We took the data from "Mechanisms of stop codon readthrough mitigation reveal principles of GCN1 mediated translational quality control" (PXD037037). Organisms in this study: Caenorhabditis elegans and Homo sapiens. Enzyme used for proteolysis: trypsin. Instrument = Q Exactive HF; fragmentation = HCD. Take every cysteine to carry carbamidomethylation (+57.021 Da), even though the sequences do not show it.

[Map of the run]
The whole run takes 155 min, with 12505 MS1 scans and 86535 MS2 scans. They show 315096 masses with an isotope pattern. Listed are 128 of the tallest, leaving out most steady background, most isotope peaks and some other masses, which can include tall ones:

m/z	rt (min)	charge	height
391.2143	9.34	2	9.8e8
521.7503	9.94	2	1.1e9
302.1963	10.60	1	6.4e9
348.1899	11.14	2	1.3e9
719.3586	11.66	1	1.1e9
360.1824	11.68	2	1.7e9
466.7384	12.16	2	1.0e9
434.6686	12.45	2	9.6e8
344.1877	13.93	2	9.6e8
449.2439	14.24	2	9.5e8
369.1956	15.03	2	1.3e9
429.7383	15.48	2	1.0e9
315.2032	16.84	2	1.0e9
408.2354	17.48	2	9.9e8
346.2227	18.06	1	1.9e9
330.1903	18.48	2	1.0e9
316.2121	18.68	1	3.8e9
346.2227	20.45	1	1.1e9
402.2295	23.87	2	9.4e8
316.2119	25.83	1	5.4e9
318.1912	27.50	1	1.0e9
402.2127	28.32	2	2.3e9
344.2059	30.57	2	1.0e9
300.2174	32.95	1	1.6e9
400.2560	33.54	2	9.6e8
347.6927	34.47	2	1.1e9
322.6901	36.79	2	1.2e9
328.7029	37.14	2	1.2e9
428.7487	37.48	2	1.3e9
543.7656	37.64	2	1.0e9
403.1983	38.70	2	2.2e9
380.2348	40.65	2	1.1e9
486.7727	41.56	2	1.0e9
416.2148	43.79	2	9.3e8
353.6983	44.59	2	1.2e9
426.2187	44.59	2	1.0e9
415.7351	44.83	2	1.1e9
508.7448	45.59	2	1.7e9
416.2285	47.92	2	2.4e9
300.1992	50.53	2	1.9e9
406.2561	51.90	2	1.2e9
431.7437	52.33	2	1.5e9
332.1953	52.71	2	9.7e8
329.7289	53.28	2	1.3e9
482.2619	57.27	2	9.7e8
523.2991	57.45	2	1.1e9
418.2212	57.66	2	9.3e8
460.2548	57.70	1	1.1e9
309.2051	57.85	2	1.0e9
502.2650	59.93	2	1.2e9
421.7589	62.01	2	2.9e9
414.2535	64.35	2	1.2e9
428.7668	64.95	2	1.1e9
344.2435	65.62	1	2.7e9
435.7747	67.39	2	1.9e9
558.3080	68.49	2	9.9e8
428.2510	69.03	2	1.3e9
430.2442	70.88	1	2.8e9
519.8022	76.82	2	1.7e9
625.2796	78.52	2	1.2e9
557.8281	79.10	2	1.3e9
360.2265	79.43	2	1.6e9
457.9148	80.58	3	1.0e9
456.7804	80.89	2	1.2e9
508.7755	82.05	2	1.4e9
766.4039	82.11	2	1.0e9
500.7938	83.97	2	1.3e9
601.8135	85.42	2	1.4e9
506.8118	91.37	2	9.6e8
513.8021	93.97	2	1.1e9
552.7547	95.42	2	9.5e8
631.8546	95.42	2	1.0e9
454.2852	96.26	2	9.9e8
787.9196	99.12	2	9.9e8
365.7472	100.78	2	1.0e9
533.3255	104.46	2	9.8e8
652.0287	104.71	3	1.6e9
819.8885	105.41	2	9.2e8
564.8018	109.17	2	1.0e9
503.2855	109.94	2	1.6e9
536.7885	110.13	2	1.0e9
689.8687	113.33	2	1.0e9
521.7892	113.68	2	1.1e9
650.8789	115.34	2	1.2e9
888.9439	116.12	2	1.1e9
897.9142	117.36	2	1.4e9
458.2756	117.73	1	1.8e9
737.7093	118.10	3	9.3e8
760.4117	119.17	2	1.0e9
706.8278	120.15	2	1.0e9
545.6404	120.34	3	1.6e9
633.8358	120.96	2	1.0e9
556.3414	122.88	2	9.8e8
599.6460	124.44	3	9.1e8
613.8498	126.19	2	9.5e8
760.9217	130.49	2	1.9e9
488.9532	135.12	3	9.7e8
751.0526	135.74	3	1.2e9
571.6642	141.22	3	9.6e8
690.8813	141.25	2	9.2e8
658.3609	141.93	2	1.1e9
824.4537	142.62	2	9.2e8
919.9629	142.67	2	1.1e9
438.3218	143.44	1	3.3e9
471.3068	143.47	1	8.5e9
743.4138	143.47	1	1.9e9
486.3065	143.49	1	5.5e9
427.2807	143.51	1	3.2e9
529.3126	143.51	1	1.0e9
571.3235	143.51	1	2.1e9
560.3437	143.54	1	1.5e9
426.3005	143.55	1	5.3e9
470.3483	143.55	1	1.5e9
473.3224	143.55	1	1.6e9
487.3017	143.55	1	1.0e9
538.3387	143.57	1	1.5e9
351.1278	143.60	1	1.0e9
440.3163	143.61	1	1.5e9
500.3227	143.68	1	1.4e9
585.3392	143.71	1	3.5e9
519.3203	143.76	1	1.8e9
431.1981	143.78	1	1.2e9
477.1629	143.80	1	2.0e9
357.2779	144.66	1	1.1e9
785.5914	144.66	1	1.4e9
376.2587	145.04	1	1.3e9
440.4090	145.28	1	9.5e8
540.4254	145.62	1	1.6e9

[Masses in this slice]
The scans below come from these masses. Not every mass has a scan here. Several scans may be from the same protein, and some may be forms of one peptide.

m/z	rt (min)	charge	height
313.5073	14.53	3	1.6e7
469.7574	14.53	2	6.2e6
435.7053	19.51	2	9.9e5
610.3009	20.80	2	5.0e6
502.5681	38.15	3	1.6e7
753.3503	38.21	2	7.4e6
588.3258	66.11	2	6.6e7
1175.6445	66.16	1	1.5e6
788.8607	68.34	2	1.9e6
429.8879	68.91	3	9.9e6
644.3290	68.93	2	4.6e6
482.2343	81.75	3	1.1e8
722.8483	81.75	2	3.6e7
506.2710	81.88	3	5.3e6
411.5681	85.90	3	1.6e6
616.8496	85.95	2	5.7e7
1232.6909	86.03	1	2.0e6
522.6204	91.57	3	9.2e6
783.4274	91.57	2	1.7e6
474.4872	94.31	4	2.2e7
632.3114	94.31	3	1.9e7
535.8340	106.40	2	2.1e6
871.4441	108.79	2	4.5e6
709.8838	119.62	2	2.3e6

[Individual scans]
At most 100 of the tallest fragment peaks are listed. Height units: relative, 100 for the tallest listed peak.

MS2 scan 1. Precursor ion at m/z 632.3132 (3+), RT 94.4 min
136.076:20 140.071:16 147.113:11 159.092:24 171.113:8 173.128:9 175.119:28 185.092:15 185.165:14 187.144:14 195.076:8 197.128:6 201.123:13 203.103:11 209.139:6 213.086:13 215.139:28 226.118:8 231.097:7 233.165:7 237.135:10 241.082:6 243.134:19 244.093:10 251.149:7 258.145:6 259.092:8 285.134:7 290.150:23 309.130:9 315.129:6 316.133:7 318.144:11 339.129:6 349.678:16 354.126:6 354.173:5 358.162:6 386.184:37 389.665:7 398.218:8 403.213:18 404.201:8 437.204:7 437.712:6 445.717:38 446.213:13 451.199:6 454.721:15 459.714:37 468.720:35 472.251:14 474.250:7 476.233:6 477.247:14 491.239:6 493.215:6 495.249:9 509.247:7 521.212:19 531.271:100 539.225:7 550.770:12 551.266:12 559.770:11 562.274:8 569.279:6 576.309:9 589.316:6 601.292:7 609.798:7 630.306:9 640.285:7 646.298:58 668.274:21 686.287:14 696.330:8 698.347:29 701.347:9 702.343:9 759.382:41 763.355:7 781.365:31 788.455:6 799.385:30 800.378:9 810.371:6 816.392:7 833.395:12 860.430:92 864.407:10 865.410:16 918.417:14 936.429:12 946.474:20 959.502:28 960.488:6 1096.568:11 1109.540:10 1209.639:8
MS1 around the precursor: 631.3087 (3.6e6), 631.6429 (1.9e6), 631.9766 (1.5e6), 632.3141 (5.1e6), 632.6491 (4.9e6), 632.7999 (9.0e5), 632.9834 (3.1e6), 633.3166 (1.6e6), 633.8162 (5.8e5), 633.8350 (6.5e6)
Best match: ETGNHFIHVTLDGAPMR [0.99]
Identified fragments:
173.128 → internal-VT-CO
175.119 → y1
187.144 → internal-TL-CO
197.128 → internal-TL-H2O
201.123 → internal-VT
203.103 → a2
209.139 → internal-HV-CO
213.086 → b2-H2O
215.139 → internal-TL
226.118 → internal-GAP
231.097 → b2
237.135 → internal-HV
244.093 → internal-DGA
251.149 → internal-IH
285.134 → internal-HF
309.130 → internal-GNH
386.184 → y3-NH3
398.218 → internal-HFI
403.213 → y3
459.714 → b8-H2O++
468.720 → b8++
474.250 → y4
509.247 → b9-H2O++
521.212 → b5-H2O
531.271 → y5
539.225 → b5
559.770 → b10-H2O++
646.298 → y6
668.274 → b6-H2O
686.287 → b6
702.343 → b13-H2O++
759.382 → y7
781.365 → b7-H2O
860.430 → y8
918.417 → b8-H2O
936.429 → b8
959.502 → y9
1096.568 → y10
1209.639 → y11

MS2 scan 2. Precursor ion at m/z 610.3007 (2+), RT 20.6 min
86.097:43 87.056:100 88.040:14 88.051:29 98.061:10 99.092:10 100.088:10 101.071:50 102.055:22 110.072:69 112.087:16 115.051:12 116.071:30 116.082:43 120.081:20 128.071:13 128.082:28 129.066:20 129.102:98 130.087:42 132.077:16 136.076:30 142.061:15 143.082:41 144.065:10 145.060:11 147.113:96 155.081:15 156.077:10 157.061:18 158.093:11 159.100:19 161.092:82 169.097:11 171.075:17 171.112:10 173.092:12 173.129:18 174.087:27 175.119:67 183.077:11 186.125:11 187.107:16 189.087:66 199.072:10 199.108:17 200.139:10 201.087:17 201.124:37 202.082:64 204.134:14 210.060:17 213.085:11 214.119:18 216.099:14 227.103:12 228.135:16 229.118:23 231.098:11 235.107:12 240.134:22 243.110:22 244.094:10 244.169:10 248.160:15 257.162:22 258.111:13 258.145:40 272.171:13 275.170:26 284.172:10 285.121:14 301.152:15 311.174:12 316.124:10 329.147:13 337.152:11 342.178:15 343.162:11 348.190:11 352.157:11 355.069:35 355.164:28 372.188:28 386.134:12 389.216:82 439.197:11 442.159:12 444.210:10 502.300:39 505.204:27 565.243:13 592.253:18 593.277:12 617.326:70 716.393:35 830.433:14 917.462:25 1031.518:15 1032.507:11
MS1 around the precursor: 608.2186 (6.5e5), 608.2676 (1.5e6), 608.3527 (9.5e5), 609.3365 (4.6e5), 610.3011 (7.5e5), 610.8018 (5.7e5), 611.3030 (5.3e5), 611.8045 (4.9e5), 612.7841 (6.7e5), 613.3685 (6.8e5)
Best match: TSNSNVDINQK [0.99]
Identified fragments:
86.097 → imm. L/I
87.056 → imm. N
88.040 → imm. D
101.071 → imm. Q
129.102 → y1-H2O
130.087 → y1-NH3
147.113 → y1
161.092 → a2
171.075 → b2-H2O
189.087 → b2
257.162 → y2-H2O
258.145 → y2-NH3
275.170 → y2
285.121 → b3-H2O
301.152 → internal-SNV
316.124 → internal-NSN
329.147 → internal-NVD
343.162 → internal-DIN
372.188 → y3-NH3
389.216 → y3
502.300 → y4
617.326 → y5
716.393 → y6
830.433 → y7
917.462 → y8
1031.518 → y9

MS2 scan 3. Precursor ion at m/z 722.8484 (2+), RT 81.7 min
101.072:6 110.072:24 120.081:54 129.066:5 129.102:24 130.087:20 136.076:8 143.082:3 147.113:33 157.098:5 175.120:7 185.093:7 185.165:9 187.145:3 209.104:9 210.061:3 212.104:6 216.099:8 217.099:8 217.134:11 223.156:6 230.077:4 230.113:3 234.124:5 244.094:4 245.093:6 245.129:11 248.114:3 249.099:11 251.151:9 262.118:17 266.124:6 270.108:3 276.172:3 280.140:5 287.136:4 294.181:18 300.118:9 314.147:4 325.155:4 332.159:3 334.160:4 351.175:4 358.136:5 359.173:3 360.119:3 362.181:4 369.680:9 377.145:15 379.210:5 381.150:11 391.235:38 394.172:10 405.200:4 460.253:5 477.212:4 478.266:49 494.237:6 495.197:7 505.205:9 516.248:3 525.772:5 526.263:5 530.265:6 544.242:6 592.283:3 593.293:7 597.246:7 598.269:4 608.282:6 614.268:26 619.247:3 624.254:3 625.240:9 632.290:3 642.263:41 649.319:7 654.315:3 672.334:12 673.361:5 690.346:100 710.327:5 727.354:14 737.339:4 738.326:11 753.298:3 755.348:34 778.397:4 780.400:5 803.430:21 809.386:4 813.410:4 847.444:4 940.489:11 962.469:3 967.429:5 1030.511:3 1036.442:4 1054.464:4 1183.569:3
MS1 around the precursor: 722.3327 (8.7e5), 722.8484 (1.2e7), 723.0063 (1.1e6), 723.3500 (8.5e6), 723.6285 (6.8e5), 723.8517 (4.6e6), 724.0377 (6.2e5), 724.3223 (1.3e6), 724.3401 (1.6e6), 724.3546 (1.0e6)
Best match: FNDQHIPDSPFK [0.99]
Identified fragments:
101.072 → imm. Q
110.072 → imm. H
120.081 → imm. F
129.102 → y1-H2O
130.087 → y1-NH3
147.113 → y1
157.098 → internal-SP-CO
185.093 → internal-SP
216.099 → internal-DQ-CO
217.134 → internal-PF-CO
223.156 → internal-HI-CO
230.077 → internal-ND
234.124 → a2
244.094 → internal-DQ
245.093 → b2-NH3
245.129 → internal-PF
251.151 → internal-HI
262.118 → b2
266.124 → internal-QH
276.172 → y2-H2O
294.181 → y2
300.118 → internal-PDS
314.147 → internal-SPF-H2O
332.159 → internal-SPF
358.136 → internal-NDQ
360.119 → b3-NH3
377.145 → b3
379.210 → internal-QHI
381.150 → internal-DQH
391.235 → y3
460.253 → y4-H2O
477.212 → a4
478.266 → y4
494.237 → internal-DQHI
495.197 → internal-NDQH
505.205 → b4
525.772 → y9-H2O++
526.263 → y9-NH3++
544.242 → internal-PDSPF
593.293 → y5
614.268 → a5
624.254 → b5-H2O
625.240 → b5-NH3
642.263 → b5
649.319 → y11++
672.334 → y6-H2O
690.346 → y6
727.354 → a6
737.339 → b6-H2O
738.326 → b6-NH3
755.348 → b6
803.430 → y7
940.489 → y8
967.429 → b8
1036.442 → b9-H2O
1054.464 → b9
1183.569 → y10

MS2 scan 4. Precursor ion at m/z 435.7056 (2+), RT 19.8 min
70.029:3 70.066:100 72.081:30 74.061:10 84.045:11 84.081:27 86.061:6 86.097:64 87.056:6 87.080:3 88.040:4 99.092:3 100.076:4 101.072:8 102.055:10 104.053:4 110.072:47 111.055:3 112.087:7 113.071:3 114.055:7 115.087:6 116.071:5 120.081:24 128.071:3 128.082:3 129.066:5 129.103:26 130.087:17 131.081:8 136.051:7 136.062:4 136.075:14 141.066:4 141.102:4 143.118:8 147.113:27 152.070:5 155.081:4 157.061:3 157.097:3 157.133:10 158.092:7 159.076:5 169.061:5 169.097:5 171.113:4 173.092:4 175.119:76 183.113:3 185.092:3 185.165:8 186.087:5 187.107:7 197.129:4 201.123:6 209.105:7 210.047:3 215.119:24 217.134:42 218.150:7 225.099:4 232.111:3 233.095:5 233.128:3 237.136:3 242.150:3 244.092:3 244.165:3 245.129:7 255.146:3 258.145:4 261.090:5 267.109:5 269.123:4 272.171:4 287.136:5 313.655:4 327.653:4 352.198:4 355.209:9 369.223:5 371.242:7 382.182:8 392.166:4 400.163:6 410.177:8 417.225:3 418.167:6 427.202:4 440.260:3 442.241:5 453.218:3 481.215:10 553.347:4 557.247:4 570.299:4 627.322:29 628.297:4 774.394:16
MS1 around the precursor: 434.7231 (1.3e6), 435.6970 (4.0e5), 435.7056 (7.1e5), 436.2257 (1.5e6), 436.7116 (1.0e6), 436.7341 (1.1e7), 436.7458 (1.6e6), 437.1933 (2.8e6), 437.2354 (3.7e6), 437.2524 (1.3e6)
Best match: unknown

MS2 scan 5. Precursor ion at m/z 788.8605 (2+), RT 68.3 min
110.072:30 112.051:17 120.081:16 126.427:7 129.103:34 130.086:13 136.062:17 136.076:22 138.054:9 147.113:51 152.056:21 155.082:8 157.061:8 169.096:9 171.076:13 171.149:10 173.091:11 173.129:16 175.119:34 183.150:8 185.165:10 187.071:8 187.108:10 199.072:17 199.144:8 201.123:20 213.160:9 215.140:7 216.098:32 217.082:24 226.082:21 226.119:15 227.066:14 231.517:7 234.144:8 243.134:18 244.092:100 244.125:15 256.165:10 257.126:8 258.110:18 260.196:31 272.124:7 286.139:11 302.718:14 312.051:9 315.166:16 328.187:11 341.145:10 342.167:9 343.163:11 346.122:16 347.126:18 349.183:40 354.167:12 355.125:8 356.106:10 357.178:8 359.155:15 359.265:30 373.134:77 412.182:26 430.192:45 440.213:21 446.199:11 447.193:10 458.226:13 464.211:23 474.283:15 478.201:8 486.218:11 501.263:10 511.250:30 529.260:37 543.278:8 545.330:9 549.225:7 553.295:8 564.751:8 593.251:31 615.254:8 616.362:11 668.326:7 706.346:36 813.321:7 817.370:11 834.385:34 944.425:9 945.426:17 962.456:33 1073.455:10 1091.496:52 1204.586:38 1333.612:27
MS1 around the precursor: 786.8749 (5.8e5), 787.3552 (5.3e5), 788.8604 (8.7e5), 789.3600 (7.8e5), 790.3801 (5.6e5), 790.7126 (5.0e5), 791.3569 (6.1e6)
Best match: NEELEQQIEDSSR [0.99]
Identified fragments:
175.119 → y1
216.098 → a2
226.082 → b2-H2O
227.066 → b2-NH3
244.092 → b2
349.183 → y3
355.125 → b3-H2O
356.106 → b3-NH3
373.134 → b3
446.199 → y4-H2O
458.226 → a4
464.211 → y4
486.218 → b4
593.251 → y5
615.254 → b5
706.346 → y6
817.370 → y7-NH3
834.385 → y7
945.426 → y8-NH3
962.456 → y8
1091.496 → y9
1204.586 → y10
1333.612 → y11

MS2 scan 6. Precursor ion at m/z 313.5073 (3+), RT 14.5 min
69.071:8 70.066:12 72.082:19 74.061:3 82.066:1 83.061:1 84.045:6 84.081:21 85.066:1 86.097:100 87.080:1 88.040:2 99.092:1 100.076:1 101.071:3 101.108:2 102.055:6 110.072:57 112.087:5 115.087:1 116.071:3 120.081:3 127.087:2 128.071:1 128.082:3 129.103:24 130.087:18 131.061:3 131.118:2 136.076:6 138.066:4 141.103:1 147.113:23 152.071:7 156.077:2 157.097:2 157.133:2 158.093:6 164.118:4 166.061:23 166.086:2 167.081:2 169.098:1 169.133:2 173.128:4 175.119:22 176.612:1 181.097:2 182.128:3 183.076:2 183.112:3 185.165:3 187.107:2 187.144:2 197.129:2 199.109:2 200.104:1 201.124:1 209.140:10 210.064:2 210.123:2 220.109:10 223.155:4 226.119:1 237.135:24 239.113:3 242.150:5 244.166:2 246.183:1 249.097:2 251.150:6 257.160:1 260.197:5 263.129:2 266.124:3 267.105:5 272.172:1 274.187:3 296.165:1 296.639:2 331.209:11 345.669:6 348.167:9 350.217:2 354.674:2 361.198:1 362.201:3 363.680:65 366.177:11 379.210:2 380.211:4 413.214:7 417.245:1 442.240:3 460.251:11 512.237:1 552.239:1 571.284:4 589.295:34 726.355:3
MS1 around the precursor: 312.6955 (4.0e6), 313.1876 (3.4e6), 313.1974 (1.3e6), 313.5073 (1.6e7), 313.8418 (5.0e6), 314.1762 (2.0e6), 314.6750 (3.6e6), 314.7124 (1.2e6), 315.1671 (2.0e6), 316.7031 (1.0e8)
Best match: IVHEEGVR [0.99]
Identified fragments:
72.082 → imm. V
84.045 → imm. E-H2O
86.097 → imm. L/I
102.055 → imm. E
110.072 → imm. H
112.087 → imm. R-NH3
129.103 → internal-GV-CO
157.097 → internal-GV
158.093 → y1-NH3
175.119 → y1
185.165 → a2
209.140 → internal-VH-CO
237.135 → internal-VH
257.160 → y2-NH3
274.187 → y2
331.209 → y3
348.167 → internal-VHE-H2O
350.217 → b3
354.674 → y6-H2O++
363.680 → y6++
366.177 → internal-VHE
413.214 → y7++
442.240 → y4-H2O
460.251 → y4
571.284 → y5-H2O
589.295 → y5
726.355 → y6

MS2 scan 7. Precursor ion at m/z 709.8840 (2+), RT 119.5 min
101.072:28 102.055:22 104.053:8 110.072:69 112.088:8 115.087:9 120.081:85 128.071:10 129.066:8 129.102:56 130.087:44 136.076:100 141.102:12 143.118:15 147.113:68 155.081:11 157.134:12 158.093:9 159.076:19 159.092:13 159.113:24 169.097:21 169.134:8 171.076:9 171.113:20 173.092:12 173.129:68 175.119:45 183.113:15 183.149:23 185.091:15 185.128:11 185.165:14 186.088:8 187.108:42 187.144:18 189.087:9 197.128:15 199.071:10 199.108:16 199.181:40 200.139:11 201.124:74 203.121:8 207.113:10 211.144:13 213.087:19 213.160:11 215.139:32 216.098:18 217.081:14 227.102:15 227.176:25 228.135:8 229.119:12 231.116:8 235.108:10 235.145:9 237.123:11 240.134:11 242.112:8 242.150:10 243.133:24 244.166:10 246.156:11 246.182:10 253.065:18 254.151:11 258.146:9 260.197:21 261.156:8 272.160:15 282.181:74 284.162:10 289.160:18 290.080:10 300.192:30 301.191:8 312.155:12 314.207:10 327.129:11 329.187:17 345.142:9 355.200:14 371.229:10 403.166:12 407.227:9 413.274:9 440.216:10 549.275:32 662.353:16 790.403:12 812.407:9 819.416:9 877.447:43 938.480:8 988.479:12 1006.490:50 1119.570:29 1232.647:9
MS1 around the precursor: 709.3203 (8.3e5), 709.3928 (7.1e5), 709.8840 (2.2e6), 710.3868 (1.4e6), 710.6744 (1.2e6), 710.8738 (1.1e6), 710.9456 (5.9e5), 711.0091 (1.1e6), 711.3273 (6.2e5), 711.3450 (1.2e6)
Best match: VSLLESQICELK [0.99]
Identified fragments:
101.072 → imm. Q
102.055 → imm. E
129.102 → y1-H2O
130.087 → y1-NH3
147.113 → y1
159.113 → a2
169.097 → b2-H2O
187.108 → b2
260.197 → y2
282.181 → b3-H2O
300.192 → b3
314.207 → internal-SLL
327.129 → internal-ESQ-H2O
345.142 → internal-ESQ
371.229 → y3-H2O
403.166 → internal-ICE
413.274 → b4
549.275 → y4
662.353 → y5
790.403 → y6
877.447 → y7
988.479 → y8-H2O
1006.490 → y8
1119.570 → y9
1232.647 → y10

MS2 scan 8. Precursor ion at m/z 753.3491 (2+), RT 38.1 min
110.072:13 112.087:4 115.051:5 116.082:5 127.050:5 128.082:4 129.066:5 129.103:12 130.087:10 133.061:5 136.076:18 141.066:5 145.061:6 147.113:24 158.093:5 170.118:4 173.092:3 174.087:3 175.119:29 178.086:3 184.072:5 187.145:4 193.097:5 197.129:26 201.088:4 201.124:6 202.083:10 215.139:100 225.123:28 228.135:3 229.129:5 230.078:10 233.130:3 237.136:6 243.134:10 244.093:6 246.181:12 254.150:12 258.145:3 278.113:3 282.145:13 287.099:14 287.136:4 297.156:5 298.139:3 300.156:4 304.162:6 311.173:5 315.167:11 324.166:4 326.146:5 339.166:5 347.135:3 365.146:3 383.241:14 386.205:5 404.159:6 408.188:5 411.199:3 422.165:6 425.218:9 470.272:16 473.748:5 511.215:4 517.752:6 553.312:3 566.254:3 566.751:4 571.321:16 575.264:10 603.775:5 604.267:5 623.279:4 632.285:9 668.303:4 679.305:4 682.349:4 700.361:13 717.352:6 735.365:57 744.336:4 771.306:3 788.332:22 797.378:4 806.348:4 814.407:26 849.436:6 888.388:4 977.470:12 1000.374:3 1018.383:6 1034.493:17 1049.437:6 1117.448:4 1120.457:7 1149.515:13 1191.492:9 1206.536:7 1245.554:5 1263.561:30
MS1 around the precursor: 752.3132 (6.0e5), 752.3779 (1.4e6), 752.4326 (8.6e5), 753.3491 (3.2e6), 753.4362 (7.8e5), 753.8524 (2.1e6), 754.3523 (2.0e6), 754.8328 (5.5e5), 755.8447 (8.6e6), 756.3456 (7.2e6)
Best match: ELGGN(+0.98)GYNETSHVK [0.99]
Identified fragments:
110.072 → imm. H
115.051 → internal-GG
129.103 → y1-H2O
130.087 → y1-NH3
136.076 → imm. Y
147.113 → y1
215.139 → a2
225.123 → b2-H2O
228.135 → internal-LGG
230.078 → internal-GGN(+0.98)
237.136 → internal-HV
243.134 → b2
244.093 → internal-NE
246.181 → y2
278.113 → internal-YN
282.145 → b3-H2O
287.099 → internal-GGN(+0.98)G
300.156 → b3
324.166 → internal-SHV
326.146 → internal-TSH
339.166 → b4-H2O
383.241 → y3
425.218 → internal-TSHV
470.272 → y4
511.215 → b6-H2O
517.752 → y9++
553.312 → y5-H2O
566.254 → y10-H2O++
566.751 → y10-NH3++
571.321 → y5
575.264 → y10++
603.775 → y11++
623.279 → y12-H2O++
632.285 → y12++
682.349 → y6-H2O
700.361 → y6
744.336 → prec-H2O++
797.378 → y7-NH3
814.407 → y7
977.470 → y8
1034.493 → y9
1149.515 → y10
1206.536 → y11
1245.554 → y12-H2O
1263.561 → y12

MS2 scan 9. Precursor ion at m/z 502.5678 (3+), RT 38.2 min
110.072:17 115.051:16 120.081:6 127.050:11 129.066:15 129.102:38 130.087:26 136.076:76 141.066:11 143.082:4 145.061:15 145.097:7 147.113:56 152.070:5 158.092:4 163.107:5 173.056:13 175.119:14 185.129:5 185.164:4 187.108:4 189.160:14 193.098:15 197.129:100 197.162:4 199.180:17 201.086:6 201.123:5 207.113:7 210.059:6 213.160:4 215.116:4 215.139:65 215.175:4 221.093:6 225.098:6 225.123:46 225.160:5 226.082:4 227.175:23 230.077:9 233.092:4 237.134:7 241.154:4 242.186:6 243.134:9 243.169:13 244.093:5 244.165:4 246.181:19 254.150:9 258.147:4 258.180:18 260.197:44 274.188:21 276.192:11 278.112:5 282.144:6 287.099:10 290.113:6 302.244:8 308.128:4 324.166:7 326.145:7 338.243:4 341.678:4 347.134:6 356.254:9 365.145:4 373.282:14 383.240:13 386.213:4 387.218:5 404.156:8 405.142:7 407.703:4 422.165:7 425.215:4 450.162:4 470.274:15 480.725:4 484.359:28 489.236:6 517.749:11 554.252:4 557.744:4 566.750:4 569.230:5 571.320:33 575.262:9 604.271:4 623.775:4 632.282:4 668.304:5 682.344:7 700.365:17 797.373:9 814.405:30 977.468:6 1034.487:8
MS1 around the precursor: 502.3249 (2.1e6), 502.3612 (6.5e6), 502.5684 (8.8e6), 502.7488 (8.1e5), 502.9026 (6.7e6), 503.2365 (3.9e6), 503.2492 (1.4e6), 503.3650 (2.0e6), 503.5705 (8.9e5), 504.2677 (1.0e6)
The same neutral mass as scan 8, at another charge and at about the same time. The peaks in common include that scan's y5, y6, y7, y8, y9, y9++, y10++ and y12++.
Best match: ELGGN(+0.98)GYNETSHVK [0.99]
Identified fragments:
110.072 → imm. H
115.051 → internal-GG
129.102 → y1-H2O
130.087 → y1-NH3
136.076 → imm. Y
145.061 → internal-GN(+0.98)-CO
147.113 → y1
173.056 → internal-GN(+0.98)
193.098 → internal-GY-CO
215.139 → a2
221.093 → internal-GY
225.098 → internal-SH
225.123 → b2-H2O
226.082 → internal-NE-H2O
230.077 → internal-GGN(+0.98)
237.134 → internal-HV
243.134 → b2
244.093 → internal-NE
246.181 → y2
278.112 → internal-YN
282.144 → b3-H2O
287.099 → internal-GGN(+0.98)G
324.166 → internal-SHV
326.145 → internal-TSH
341.678 → y6-H2O++
383.240 → y3
407.703 → y7++
425.215 → internal-TSHV
450.162 → internal-N(+0.98)GYN
470.274 → y4
480.725 → y8-NH3++
489.236 → y8++
517.749 → y9++
566.750 → y10-NH3++
571.320 → y5
575.262 → y10++
623.775 → y12-NH3++
632.282 → y12++
700.365 → y6
797.373 → y7-NH3
814.405 → y7
977.468 → y8
1034.487 → y9

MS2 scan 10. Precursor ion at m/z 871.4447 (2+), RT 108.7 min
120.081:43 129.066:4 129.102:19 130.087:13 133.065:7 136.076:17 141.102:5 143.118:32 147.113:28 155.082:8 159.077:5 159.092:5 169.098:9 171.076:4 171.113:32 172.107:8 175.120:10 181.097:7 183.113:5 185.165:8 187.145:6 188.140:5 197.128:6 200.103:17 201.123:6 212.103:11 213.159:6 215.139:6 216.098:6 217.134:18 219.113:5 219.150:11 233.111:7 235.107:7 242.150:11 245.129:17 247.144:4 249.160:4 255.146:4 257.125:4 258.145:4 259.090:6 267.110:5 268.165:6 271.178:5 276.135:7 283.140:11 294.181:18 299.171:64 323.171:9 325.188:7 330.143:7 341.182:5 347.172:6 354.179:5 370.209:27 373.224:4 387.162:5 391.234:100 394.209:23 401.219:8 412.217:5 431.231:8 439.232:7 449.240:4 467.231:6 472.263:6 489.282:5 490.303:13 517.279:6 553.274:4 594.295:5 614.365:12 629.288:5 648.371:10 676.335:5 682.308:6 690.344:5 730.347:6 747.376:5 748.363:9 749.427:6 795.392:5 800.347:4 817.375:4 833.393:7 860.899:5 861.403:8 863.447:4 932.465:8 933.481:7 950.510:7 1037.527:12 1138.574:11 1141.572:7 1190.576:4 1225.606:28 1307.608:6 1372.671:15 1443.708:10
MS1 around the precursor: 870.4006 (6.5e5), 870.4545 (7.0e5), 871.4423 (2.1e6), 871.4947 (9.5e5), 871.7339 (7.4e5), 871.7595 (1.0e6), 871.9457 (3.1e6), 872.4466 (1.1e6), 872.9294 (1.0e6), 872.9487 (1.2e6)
Best match: GLQAFSTSSNTGTVPFK [0.99]
Identified fragments:
120.081 → imm. F
129.102 → y1-H2O
130.087 → y1-NH3
143.118 → a2
147.113 → y1
159.077 → internal-TG
171.113 → b2
172.107 → internal-QA-CO
183.113 → internal-TV-H2O
197.128 → internal-VP
200.103 → internal-QA
201.123 → internal-TV
216.098 → internal-NT
217.134 → internal-PF-CO
219.113 → internal-AF
235.107 → internal-FS
242.150 → internal-LQ
245.129 → internal-PF
258.145 → internal-GTV
271.178 → a3
294.181 → y2
299.171 → b3
347.172 → internal-QAF
370.209 → b4
373.224 → y3-H2O
391.234 → y3
489.282 → a5
490.303 → y4
517.279 → b5
648.371 → y6
749.427 → y7
861.403 → b9-H2O
1037.527 → y10
1138.574 → y11
1225.606 → y12
1372.671 → y13
1443.708 → y14

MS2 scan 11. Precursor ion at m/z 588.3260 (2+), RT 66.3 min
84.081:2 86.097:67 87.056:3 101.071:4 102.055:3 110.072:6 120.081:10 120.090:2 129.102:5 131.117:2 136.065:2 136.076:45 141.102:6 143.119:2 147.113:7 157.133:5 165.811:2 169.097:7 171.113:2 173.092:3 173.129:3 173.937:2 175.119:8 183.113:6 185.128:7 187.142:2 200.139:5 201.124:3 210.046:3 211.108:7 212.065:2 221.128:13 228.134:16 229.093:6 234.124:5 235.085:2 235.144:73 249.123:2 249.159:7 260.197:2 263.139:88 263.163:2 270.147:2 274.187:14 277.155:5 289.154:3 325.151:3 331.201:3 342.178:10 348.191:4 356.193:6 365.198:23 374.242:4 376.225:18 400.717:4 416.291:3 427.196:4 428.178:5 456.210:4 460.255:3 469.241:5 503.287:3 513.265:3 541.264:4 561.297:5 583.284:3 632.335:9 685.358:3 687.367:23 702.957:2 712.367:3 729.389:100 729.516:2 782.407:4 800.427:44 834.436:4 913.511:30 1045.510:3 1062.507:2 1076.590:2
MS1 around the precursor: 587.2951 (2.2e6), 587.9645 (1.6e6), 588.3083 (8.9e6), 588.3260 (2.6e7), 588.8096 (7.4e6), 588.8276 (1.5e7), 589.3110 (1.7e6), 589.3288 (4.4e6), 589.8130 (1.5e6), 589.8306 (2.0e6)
Best match: VYIAPATGEVR [0.99]
Identified fragments:
86.097 → imm. L/I
102.055 → imm. E
136.076 → imm. Y
141.102 → internal-AP-CO
157.133 → internal-IA-CO
169.097 → internal-AP
173.092 → internal-AT
175.119 → y1
185.128 → internal-IA
235.144 → a2
249.159 → internal-YI-CO
263.139 → b2
270.147 → internal-PAT
274.187 → y2
277.155 → internal-YI
348.191 → internal-YIA
356.193 → y7-H2O++
365.198 → y7++
376.225 → b3
400.717 → y8++
456.210 → internal-PATGE
460.255 → y4
561.297 → y5
632.335 → y6
712.367 → y7-NH3
729.389 → y7
800.427 → y8
913.511 → y9
Probable co-eluting peptide: INNFPSENLK (2+), giving y1 147.113, b2 228.134, y2 260.197, b3 342.178, y3 374.242, y6 687.367, y7 834.436

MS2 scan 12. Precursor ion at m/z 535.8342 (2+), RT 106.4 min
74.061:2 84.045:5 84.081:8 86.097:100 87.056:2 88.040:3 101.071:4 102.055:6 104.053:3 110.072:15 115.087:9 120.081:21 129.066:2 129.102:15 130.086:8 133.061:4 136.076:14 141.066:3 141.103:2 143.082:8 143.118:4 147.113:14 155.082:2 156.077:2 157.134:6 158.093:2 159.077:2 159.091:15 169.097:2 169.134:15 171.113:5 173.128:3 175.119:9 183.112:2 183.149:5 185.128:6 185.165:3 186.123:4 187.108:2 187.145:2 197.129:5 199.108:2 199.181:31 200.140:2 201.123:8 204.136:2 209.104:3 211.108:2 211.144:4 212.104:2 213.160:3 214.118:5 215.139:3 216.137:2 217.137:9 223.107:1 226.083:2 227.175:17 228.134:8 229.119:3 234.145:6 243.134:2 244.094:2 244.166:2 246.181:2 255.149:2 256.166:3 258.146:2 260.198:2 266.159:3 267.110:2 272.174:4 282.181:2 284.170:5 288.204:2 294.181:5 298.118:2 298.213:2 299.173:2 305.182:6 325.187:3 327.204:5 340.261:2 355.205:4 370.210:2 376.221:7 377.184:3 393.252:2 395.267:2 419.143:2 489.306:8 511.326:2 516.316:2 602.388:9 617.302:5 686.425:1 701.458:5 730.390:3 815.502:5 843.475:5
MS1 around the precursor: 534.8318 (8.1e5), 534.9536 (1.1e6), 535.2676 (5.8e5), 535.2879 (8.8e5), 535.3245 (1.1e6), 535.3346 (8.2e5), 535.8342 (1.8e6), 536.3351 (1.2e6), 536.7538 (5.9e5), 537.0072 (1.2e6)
Best match: AALNVILAASK [0.99]
Identified fragments:
84.081 → imm. K-NH3
86.097 → imm. L/I
87.056 → imm. N
115.087 → a2
129.102 → y1-H2O
130.086 → y1-NH3
143.082 → b2
147.113 → y1
216.137 → y2-H2O
234.145 → y2
256.166 → b3
298.213 → internal-ILA
299.173 → internal-ALN
305.182 → y3
327.204 → internal-LNV
370.210 → b4
376.221 → y4
489.306 → y5
602.388 → y6
701.458 → y7
815.502 → y8

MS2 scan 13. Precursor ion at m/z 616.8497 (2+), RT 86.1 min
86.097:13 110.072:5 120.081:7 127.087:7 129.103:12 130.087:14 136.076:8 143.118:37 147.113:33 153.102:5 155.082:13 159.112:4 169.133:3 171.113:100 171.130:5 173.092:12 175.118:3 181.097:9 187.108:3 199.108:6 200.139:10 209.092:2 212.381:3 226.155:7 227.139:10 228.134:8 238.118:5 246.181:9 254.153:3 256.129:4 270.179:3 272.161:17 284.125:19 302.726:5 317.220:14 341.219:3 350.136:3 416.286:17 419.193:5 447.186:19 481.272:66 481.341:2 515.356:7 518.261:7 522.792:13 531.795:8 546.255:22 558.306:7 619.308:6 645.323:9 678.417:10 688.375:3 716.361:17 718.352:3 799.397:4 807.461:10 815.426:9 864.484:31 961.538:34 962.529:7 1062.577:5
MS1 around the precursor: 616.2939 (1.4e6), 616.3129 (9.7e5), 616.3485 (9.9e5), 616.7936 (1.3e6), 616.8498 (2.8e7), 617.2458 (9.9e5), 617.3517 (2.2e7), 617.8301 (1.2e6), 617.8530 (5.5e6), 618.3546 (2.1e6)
Best match: VATPGEYVVAVK [0.99]
Identified fragments:
127.087 → internal-PG-CO
129.103 → y1-H2O
130.087 → y1-NH3
136.076 → imm. Y
143.118 → a2
147.113 → y1
153.102 → b2-H2O
155.082 → internal-PG
171.113 → b2
173.092 → internal-AT
181.097 → internal-TP-H2O
199.108 → internal-TP
238.118 → internal-TPG-H2O
246.181 → y2
254.153 → b3-H2O
256.129 → internal-TPG
270.179 → internal-VVA
272.161 → b3
284.125 → internal-PGE
317.220 → y3
350.136 → internal-GEY
416.286 → y4
447.186 → internal-PGEY
481.272 → y9++
515.356 → y5
522.792 → y10-H2O++
531.795 → y10++
546.255 → internal-PGEYV
558.306 → y11-H2O++
645.323 → internal-PGEYVV
678.417 → y6
799.397 → b8-H2O
807.461 → y7
864.484 → y8
961.538 → y9
1062.577 → y10

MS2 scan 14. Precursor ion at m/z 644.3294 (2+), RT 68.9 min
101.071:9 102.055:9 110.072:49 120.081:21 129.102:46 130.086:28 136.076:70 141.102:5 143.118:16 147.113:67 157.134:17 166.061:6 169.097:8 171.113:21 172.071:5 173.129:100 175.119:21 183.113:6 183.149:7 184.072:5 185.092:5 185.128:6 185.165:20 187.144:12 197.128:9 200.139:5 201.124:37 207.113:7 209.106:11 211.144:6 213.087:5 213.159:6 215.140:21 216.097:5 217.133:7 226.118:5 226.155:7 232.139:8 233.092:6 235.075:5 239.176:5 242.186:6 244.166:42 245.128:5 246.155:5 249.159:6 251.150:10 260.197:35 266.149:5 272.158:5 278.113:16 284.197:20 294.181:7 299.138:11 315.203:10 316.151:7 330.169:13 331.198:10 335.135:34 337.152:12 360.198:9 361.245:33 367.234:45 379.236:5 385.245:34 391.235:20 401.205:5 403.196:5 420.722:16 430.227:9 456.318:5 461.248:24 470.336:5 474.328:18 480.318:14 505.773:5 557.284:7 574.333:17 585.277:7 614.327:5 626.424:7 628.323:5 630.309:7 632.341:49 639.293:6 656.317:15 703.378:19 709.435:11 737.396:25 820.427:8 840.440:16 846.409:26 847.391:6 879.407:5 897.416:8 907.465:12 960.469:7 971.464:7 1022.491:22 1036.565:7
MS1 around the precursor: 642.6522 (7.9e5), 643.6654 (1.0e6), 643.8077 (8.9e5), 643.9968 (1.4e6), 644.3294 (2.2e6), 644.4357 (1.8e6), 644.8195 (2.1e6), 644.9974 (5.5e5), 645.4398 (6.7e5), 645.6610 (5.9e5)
Best match: YNGIHAPGSPFK [0.99]
Identified fragments:
110.072 → imm. H
120.081 → imm. F
129.102 → y1-H2O
130.086 → y1-NH3
136.076 → imm. Y
147.113 → y1
226.118 → internal-APG
278.113 → b2
294.181 → y2
335.135 → b3
391.235 → y3
420.722 → y8++
505.773 → y10++
557.284 → a5
585.277 → b5
614.327 → y6-H2O
628.323 → a6
632.341 → y6
639.293 → b6-NH3
656.317 → b6
703.378 → y7
840.440 → y8
879.407 → b9-H2O
897.416 → b9

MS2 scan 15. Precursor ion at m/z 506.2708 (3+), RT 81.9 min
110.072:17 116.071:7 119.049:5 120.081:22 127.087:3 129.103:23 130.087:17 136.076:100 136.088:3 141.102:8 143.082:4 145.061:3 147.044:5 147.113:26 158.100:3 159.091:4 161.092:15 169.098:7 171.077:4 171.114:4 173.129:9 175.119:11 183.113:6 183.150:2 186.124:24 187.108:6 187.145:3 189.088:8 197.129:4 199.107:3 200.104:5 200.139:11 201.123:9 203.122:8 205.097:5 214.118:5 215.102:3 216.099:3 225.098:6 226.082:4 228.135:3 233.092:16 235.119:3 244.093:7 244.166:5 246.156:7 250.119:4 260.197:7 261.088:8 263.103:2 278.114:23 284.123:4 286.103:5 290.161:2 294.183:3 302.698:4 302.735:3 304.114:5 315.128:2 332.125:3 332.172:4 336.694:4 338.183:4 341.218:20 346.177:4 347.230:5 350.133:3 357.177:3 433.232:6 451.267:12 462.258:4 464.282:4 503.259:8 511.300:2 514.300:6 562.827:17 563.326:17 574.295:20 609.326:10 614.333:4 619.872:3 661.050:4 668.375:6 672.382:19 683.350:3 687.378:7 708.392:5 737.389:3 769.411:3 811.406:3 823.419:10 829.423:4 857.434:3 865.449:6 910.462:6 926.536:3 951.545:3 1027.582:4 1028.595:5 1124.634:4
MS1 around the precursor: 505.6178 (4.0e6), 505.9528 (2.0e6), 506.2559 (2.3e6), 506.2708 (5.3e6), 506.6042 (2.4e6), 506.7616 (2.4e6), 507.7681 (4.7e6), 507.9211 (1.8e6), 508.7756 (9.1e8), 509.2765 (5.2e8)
Best match: HSLLYSQIAQEAR as its M+1 isotope [0.95]
Identified fragments:
110.072 → imm. H
136.076 → imm. Y
175.119 → y1
225.098 → b2
246.156 → y2
338.183 → b3
451.267 → b4
503.259 → y4
574.295 → y5
614.333 → b5
683.350 → b6-H2O
687.378 → y6
811.406 → b7-H2O
829.423 → b7

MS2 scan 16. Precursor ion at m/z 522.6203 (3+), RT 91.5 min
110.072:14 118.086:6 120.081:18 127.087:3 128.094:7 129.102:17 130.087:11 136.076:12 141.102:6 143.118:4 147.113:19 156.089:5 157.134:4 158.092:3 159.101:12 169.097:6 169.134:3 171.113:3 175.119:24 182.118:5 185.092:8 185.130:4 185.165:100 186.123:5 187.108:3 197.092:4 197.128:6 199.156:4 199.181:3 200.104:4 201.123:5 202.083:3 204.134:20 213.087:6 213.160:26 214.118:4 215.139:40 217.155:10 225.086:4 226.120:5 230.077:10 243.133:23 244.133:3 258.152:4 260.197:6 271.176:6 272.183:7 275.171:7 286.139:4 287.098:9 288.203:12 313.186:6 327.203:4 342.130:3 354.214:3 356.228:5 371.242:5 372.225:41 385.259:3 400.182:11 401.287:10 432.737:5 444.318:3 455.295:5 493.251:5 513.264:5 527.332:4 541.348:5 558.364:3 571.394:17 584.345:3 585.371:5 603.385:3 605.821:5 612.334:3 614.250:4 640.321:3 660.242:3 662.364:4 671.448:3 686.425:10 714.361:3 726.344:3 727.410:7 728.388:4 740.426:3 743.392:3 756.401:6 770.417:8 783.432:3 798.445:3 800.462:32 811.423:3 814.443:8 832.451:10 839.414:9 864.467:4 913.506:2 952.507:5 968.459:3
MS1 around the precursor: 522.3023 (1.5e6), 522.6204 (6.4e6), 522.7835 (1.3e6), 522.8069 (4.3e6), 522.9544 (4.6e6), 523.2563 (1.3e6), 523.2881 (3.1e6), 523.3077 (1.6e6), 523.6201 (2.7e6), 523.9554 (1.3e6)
Best match: LELAQFHGQGIPAGK [0.99]
Identified fragments:
110.072 → imm. H
120.081 → imm. F
129.102 → y1-H2O
130.087 → y1-NH3
147.113 → y1
186.123 → y2-H2O
187.108 → y2-NH3
204.134 → y2
215.139 → a2
226.120 → internal-PAG
243.133 → b2
275.171 → y3
313.186 → internal-LAQ
354.214 → y4-H2O
372.225 → y4
432.737 → y9++
605.821 → y12++
662.364 → y13++
727.410 → y8
864.467 → y9

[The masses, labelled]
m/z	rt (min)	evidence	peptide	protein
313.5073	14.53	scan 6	IVHEEGVR	C47E12.2
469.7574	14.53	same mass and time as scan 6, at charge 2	IVHEEGVR	C47E12.2
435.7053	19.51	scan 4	unknown	-
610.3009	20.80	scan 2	TSNSNVDINQK	dsc-4
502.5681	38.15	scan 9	ELGGN(+0.98)GYNETSHVK	fln-1
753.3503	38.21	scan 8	ELGGN(+0.98)GYNETSHVK	fln-1
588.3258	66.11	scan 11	VYIAPATGEVR	fln-1
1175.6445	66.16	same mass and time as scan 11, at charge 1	VYIAPATGEVR	fln-1
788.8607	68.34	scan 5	NEELEQQIEDSSR	hcp-1
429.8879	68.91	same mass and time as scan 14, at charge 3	YNGIHAPGSPFK	fln-1
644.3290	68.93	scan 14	YNGIHAPGSPFK	fln-1
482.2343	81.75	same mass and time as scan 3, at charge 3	FNDQHIPDSPFK	fln-1
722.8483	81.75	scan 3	FNDQHIPDSPFK	fln-1
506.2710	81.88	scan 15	HSLLYSQIAQEAR as its M+1 isotope	dsc-4
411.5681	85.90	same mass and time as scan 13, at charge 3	VATPGEYVVAVK	fln-1
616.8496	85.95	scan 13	VATPGEYVVAVK	fln-1
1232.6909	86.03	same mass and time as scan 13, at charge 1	VATPGEYVVAVK	fln-1
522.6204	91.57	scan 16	LELAQFHGQGIPAGK	fln-1
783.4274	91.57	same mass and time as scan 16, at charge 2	LELAQFHGQGIPAGK	fln-1
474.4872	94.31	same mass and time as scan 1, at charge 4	ETGNHFIHVTLDGAPMR	fln-1
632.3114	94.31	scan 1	ETGNHFIHVTLDGAPMR	fln-1
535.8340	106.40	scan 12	AALNVILAASK	dsc-4
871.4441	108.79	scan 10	GLQAFSTSSNTGTVPFK	F44B9.8
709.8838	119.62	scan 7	VSLLESQICELK	hcp-1

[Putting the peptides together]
- Scans 1, 3, 8, 9, 11, 13, 14 and 16: 7 peptides of Calponin-homology (CH) domain-containing protein (fln-1, U4PR92). These scans cover residues 1913-1947, 1949-1963, 2011-2027, 2115-2126 and 2133-2146 of its 2257 residues.
- Scans 2, 12 and 15: 3 peptides of Microsomal triglyceride transfer protein homolog (dsc-4, G5ECG7). These scans cover residues 329-341, 507-517 and 837-847 of its 892 residues.
- Scans 5 and 7: 2 peptides of HoloCentric chromosome binding Protein (hcp-1, O76447). These scans cover residues 685-697 and 1037-1048 of its 1475 residues.